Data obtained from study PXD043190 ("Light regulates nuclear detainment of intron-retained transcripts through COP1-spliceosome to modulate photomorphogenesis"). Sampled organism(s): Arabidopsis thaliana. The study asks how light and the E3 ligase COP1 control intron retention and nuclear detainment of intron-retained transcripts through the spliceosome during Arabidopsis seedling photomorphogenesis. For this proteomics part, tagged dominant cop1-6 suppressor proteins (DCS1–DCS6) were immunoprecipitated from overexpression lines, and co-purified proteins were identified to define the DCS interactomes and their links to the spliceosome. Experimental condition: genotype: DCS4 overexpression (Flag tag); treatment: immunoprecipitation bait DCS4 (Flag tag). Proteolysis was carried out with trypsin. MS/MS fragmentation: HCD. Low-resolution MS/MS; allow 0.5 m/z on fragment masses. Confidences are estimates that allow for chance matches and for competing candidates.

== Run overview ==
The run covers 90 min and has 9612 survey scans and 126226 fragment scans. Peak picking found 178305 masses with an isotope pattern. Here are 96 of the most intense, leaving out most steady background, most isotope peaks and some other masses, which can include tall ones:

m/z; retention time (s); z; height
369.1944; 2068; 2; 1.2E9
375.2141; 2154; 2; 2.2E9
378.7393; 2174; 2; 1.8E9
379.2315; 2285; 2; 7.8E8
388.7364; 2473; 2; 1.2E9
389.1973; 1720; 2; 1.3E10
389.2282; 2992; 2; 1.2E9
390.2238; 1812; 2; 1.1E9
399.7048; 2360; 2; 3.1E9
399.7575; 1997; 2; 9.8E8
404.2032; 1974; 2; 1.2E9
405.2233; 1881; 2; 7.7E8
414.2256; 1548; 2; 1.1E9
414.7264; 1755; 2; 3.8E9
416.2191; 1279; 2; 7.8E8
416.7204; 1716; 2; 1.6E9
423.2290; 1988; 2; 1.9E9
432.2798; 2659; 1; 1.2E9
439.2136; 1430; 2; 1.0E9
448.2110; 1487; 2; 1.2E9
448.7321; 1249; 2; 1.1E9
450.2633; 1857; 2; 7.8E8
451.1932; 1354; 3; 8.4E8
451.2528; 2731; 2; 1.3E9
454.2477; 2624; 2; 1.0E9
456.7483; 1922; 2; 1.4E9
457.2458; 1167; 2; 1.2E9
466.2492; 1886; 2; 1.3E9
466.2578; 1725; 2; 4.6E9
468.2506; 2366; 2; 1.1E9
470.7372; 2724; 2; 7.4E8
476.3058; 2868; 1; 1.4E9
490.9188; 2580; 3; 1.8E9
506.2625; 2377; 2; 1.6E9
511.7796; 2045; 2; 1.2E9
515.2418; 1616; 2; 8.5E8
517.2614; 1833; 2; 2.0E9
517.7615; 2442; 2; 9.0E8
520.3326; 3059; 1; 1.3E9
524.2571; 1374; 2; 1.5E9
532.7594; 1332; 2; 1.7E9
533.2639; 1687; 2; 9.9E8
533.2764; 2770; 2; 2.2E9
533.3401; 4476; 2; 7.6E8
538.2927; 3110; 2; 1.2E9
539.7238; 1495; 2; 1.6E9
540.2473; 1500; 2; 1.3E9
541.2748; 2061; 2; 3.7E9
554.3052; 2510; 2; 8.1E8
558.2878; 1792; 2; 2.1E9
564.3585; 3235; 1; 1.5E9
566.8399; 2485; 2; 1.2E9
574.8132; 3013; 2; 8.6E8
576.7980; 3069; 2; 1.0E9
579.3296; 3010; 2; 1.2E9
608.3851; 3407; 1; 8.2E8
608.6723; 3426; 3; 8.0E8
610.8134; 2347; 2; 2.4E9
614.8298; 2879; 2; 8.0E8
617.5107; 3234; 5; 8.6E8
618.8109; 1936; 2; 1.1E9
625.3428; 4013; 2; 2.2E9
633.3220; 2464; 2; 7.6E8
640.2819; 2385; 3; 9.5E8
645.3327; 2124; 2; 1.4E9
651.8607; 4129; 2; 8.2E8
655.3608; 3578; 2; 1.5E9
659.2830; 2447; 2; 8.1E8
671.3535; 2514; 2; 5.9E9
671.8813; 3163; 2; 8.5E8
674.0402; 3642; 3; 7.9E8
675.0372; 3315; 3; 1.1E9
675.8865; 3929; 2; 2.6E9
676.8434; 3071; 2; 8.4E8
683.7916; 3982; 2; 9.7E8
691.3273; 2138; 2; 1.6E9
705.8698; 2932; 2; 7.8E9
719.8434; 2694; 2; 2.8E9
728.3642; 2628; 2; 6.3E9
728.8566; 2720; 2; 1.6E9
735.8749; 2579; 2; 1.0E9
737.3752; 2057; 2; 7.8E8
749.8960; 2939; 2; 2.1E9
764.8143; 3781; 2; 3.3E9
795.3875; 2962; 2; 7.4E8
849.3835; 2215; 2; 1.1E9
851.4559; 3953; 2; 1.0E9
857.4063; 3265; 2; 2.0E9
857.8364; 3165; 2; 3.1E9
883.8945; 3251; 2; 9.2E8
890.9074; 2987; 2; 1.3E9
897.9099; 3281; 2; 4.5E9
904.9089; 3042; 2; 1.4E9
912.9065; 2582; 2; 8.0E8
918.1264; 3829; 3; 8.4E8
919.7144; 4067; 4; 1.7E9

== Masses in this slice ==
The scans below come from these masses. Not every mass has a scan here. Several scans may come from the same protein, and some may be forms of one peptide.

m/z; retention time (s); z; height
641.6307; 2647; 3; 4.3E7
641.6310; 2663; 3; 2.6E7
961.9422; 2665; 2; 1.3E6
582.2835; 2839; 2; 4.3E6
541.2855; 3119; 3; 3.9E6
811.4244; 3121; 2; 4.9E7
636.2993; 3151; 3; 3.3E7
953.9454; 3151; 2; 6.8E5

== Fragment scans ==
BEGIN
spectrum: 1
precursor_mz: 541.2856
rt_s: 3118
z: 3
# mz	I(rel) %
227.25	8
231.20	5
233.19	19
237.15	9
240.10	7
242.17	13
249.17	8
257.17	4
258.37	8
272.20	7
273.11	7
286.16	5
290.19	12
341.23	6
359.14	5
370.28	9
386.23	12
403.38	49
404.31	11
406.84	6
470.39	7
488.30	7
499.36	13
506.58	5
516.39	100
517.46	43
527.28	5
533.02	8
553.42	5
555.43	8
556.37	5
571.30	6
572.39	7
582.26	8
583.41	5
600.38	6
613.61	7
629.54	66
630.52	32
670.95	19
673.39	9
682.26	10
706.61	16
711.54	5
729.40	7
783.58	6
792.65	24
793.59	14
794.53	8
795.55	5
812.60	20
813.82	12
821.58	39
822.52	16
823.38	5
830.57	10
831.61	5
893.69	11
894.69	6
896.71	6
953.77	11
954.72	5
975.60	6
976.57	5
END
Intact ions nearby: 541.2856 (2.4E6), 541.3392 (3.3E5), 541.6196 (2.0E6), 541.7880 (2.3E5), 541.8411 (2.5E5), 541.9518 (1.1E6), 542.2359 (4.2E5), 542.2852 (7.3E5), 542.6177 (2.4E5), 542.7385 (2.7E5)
Assignment: IQQETETYILLDR (prob. 0.99)
Source protein: ATP-dependent RNA helicase DEAH11, chloroplastic (At4g01020, P0CE10) (or a close relative)
Annotation: 242.17 [b2] | 290.19 [y2] | 370.28 [b3] | 386.23 [y3-NH3] | 403.38 [y3] | 404.31 [y3 isotope] | 499.36 [b4] | 516.39 [y4] | 517.46 [y4 isotope] | 600.38 [b5] | 629.54 [y5] | 630.52 [y5 isotope] | 729.40 [b6] | 792.65 [y6] | 793.59 [y6 isotope] | 830.57 [b7] | 831.61 [b7 isotope] | 893.69 [y7] | 894.69 [y7 isotope] | 975.60 [b8-H2O]

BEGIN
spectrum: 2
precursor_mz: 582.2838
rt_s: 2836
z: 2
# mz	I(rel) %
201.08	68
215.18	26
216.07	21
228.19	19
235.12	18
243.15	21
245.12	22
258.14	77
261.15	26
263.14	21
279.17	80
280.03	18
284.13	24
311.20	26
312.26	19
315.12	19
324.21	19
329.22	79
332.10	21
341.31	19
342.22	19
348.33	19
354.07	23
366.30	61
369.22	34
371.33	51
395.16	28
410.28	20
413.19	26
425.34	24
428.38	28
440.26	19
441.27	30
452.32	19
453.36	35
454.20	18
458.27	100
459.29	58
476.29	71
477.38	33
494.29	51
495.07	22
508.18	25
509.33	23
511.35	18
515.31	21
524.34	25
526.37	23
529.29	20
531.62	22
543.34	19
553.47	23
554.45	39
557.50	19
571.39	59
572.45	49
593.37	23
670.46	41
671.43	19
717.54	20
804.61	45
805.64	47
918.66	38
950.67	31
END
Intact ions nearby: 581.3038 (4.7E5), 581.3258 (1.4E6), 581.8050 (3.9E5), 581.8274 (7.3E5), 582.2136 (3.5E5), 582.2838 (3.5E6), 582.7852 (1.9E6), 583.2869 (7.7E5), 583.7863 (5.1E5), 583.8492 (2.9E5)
Assignment: AEQELVQSLM[Oxidation] (prob. 0.99)
Source protein: ATP-dependent RNA helicase DEAH11, chloroplastic (At4g01020, P0CE10)
Annotation: 201.08 [b2] | 261.15 [y2-H2O] | 279.17 [y2] | 311.20 [b3-H2O] | 329.22 [b3] | 366.30 [y3] | 440.26 [b4-H2O] | 441.27 [b4-NH3] | 458.27 [b4] | 494.29 [y4] | 543.34 [a5] | 571.39 [b5] | 593.37 [y5] | 670.46 [b6] | 671.43 [b6 isotope]

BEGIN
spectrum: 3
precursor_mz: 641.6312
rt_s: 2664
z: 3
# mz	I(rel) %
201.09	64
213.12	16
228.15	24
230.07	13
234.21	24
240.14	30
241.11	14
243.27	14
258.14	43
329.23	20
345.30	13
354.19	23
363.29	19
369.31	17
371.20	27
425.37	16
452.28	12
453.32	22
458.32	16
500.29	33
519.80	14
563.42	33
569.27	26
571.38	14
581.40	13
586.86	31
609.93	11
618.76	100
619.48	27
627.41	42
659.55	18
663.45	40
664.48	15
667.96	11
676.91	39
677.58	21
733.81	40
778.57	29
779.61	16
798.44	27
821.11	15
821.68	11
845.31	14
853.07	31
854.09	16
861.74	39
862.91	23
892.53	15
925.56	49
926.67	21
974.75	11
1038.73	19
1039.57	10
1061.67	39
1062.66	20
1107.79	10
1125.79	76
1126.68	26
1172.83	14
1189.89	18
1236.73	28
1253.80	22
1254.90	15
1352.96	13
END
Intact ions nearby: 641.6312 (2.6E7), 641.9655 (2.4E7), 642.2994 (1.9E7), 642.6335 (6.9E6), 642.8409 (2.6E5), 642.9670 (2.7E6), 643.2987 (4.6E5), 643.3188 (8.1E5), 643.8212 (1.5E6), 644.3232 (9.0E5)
Against scan 2, the neutral mass is about 759.32 Da heavier. Recurring here: that scan's b2, b3, b4 and b5. Shifted by that mass: scan 2's y2 to 1038.73 (y8 here), y3 to 1125.79 (y9 here), y4 to 1253.80 (y10 here).
Assignment: AEQELVQSLM[Oxidation]DYHESK (prob. 0.99)
Source protein: ATP-dependent RNA helicase DEAH11, chloroplastic (At4g01020, P0CE10)
Annotation: 201.09 [b2] | 234.21 [y2] | 329.23 [b3] | 345.30 [y3-H2O] | 363.29 [y3] | 458.32 [b4] | 500.29 [y4] | 519.80 [y8++] | 563.42 [y9++] | 571.38 [b5] | 627.41 [y10++] | 663.45 [y5] | 664.48 [y5 isotope] | 676.91 [y11++] | 733.81 [y12++] | 778.57 [y6] | 779.61 [y6 isotope] | 798.44 [b7] | 861.74 [y14++] | 925.56 [y7] | 1038.73 [y8] | 1039.57 [y8 isotope] | 1125.79 [y9] | 1126.68 [y9 isotope] | 1253.80 [y10] | 1254.90 [y10 isotope]

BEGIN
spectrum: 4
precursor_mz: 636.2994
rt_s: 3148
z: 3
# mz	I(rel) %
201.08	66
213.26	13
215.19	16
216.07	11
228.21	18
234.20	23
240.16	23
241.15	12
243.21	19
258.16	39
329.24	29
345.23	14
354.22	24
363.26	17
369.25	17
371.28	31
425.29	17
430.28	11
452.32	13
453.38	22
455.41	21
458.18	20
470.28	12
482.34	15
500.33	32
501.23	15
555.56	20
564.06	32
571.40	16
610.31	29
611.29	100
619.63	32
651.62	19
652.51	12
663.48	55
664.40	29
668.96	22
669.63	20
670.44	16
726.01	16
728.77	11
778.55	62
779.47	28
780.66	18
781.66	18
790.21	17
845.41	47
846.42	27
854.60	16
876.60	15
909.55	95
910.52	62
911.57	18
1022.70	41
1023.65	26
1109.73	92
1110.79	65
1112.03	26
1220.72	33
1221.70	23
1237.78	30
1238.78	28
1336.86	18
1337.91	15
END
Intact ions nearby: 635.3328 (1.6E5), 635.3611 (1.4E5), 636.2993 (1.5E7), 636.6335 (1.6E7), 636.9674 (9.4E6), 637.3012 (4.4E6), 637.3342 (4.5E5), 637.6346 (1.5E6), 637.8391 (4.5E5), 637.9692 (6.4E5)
Against scan 3, this peptide measures about 16.00 Da lighter. The peaks in common include that scan's b3, b4, b5, y2, y3, y4, y5 and y6. Moved by the same mass, divided by the ion's charge: scan 3's y7 to 909.55, y8 to 1022.70, y9 to 1109.73, y9++ to 555.56, y10 to 1237.78.
Assignment: AEQELVQSLMDYHESK (prob. 0.99)
Source protein: ATP-dependent RNA helicase DEAH11, chloroplastic (At4g01020, P0CE10)
Annotation: 201.08 [b2] | 234.20 [y2] | 329.24 [b3] | 345.23 [y3-H2O] | 363.26 [y3] | 455.41 [y7++] | 458.18 [b4] | 482.34 [y4-H2O] | 500.33 [y4] | 555.56 [y9++] | 571.40 [b5] | 619.63 [y10++] | 663.48 [y5] | 664.40 [y5 isotope] | 668.96 [y11++] | 778.55 [y6] | 779.47 [y6 isotope] | 790.21 [y13++] | 909.55 [y7] | 910.52 [y7 isotope] | 1022.70 [y8] | 1023.65 [y8 isotope] | 1109.73 [y9] | 1110.79 [y9 isotope] | 1237.78 [y10] | 1238.78 [y10 isotope] | 1336.86 [y11] | 1337.91 [y11 isotope]

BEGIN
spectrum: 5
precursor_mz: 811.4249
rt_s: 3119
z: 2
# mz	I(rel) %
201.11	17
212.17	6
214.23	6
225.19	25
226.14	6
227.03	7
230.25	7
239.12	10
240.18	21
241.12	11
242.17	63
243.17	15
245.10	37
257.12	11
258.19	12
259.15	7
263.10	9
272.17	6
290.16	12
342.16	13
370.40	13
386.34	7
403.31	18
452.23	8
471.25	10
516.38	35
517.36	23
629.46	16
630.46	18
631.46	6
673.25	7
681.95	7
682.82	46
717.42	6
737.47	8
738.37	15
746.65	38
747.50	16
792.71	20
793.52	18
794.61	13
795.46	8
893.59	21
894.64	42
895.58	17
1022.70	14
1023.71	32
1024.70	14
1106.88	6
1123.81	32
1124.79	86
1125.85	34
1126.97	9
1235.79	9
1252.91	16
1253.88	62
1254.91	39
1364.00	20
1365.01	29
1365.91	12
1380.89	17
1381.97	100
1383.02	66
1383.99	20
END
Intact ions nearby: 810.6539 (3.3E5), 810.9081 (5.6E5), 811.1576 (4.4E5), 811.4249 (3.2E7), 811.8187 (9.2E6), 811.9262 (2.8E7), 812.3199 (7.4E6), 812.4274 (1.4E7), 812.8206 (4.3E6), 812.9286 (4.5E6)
Same neutral mass as scan 1, at another charge and at about the same time. Recurring here: scan 1's b2, b3, y2, y3, y4, y5 and y7.
Assignment: IQQETETYILLDR (prob. 0.99)
Source protein: ATP-dependent RNA helicase DEAH11, chloroplastic (At4g01020, P0CE10) (or a close relative)
Annotation: 214.23 [a2] | 225.19 [b2-NH3] | 242.17 [b2] | 272.17 [y2-H2O] | 290.16 [y2] | 342.16 [a3] | 370.40 [b3] | 386.34 [y3-NH3] | 403.31 [y3] | 471.25 [a4] | 516.38 [y4] | 629.46 [y5] | 681.95 [y11-H2O++] | 893.59 [y7] | 1022.70 [y8] | 1123.81 [y9] | 1380.89 [y11]

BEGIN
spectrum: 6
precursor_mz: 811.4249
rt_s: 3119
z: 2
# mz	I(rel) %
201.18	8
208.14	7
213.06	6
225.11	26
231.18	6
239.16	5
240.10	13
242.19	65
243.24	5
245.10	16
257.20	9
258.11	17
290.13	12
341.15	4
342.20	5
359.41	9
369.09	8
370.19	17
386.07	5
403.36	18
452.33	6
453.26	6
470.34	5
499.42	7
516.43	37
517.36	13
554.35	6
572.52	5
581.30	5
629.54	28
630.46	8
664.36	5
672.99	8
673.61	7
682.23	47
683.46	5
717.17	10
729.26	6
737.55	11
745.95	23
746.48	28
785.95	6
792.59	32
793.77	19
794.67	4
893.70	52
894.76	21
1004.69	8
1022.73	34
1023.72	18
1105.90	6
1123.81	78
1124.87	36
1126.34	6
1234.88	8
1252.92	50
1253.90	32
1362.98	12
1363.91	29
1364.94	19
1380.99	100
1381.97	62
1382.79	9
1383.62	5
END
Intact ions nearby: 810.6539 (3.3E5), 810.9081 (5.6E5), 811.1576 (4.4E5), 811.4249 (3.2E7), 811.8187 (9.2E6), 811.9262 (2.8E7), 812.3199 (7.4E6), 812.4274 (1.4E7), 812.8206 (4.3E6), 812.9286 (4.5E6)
Same precursor as scan 5 and at about the same time. Recurring here: that scan's y2, y3, y4, y5, y7, y8, y9 and y11.
Assignment: IQQETETYILLDR (prob. 0.99)
Source protein: ATP-dependent RNA helicase DEAH11, chloroplastic (At4g01020, P0CE10) (or a close relative)
Annotation: 225.11 [b2-NH3] | 242.19 [b2] | 290.13 [y2] | 342.20 [a3] | 370.19 [b3] | 403.36 [y3] | 516.43 [y4] | 517.36 [y4 isotope] | 572.52 [a5] | 629.54 [y5] | 630.46 [y5 isotope] | 792.59 [y6] | 793.77 [y6 isotope] | 893.70 [y7] | 894.76 [y7 isotope] | 1004.69 [y8-H2O] | 1022.73 [y8] | 1023.72 [y8 isotope] | 1105.90 [y9-H2O] | 1123.81 [y9] | 1124.87 [y9 isotope] | 1234.88 [y10-H2O] | 1252.92 [y10] | 1253.90 [y10 isotope] | 1363.91 [y11-NH3] | 1364.94 [y11-NH3 isotope] | 1380.99 [y11] | 1381.97 [y11 isotope]

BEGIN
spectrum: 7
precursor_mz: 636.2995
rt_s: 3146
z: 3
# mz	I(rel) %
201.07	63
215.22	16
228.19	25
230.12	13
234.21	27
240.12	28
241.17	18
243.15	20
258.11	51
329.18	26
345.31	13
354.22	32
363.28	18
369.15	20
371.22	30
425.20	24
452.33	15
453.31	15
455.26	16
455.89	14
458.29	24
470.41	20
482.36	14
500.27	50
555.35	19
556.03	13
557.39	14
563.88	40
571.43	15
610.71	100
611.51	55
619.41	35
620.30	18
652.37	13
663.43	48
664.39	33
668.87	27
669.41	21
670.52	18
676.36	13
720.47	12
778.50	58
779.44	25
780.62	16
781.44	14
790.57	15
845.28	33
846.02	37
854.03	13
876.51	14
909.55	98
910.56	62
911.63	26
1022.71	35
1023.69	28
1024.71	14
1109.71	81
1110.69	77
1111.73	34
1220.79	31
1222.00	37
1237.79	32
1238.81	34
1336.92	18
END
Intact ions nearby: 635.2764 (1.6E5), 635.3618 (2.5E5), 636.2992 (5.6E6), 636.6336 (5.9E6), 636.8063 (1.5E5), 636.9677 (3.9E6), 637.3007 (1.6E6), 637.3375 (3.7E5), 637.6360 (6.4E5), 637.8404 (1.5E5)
Same precursor as scan 4 and at about the same time. Shared peaks include that scan's y7++, y8, y9, y9++, y10, y10++, y11 and y11++.
Assignment: AEQELVQSLMDYHESK (prob. 0.99)
Source protein: ATP-dependent RNA helicase DEAH11, chloroplastic (At4g01020, P0CE10)
Annotation: 201.07 [b2] | 234.21 [y2] | 329.18 [b3] | 345.31 [y3-H2O] | 363.28 [y3] | 455.26 [y7++] | 458.29 [b4] | 482.36 [y4-H2O] | 555.35 [y9++] | 571.43 [b5] | 619.41 [y10++] | 652.37 [b6-H2O] | 663.43 [y5] | 668.87 [y11++] | 778.50 [y6] | 779.44 [y6 isotope] | 854.03 [y14++] | 909.55 [y7] | 910.56 [y7 isotope] | 1022.71 [y8] | 1023.69 [y8 isotope] | 1109.71 [y9] | 1237.79 [y10] | 1336.92 [y11]

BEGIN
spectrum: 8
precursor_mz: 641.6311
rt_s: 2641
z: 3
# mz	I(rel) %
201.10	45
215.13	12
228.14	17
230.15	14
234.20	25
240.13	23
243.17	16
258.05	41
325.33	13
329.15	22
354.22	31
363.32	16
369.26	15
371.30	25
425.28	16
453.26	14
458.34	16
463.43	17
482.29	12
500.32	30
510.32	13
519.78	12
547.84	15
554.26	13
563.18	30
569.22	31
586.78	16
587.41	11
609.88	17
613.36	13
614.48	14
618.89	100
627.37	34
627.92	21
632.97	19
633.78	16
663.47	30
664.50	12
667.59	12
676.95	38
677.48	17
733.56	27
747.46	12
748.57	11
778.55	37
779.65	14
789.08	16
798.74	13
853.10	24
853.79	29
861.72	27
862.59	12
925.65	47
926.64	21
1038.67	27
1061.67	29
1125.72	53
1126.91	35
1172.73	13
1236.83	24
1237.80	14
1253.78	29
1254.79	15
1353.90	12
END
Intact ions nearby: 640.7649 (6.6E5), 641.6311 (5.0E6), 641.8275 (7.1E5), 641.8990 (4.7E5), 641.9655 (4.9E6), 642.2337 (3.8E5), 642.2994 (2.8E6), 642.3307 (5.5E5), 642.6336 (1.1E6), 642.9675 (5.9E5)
The same precursor as scan 3 and at about the same time. Recurring here: scan 3's y8, y8++, y9, y9++, y10, y10++, y11++ and y12++.
Assignment: AEQELVQSLM[Oxidation]DYHESK (prob. 0.99)
Source protein: ATP-dependent RNA helicase DEAH11, chloroplastic (At4g01020, P0CE10)
Annotation: 234.20 [y2] | 363.32 [y3] | 458.34 [b4] | 463.43 [y7++] | 519.78 [y8++] | 563.18 [y9++] | 627.37 [y10++] | 663.47 [y5] | 664.50 [y5 isotope] | 676.95 [y11++] | 733.56 [y12++] | 778.55 [y6] | 779.65 [y6 isotope] | 789.08 [y13-H2O++] | 853.10 [y14-H2O++] | 925.65 [y7] | 1038.67 [y8] | 1125.72 [y9] | 1126.91 [y9 isotope] | 1253.78 [y10] | 1254.79 [y10 isotope]

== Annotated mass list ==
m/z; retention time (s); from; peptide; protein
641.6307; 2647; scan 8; AEQELVQSLM[Oxidation]DYHESK; At4g01020
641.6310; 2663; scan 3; AEQELVQSLM[Oxidation]DYHESK; At4g01020
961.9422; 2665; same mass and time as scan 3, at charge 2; AEQELVQSLM[Oxidation]DYHESK; At4g01020
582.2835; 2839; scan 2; AEQELVQSLM[Oxidation]; At4g01020
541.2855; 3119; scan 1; IQQETETYILLDR; At4g01020 (or a close relative)
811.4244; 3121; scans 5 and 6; IQQETETYILLDR; At4g01020 (or a close relative)
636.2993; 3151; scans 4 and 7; AEQELVQSLMDYHESK; At4g01020
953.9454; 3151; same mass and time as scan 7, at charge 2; AEQELVQSLMDYHESK; At4g01020

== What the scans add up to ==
- Scans 1, 2, 3, 4, 5, 6, 7 and 8: 3 peptides of ATP-dependent RNA helicase DEAH11, chloroplastic (At4g01020, P0CE10). These scans cover residues 1432-1444 and 1461-1476 of its 1787 residues. 1 of the peptides could also come from a close relative.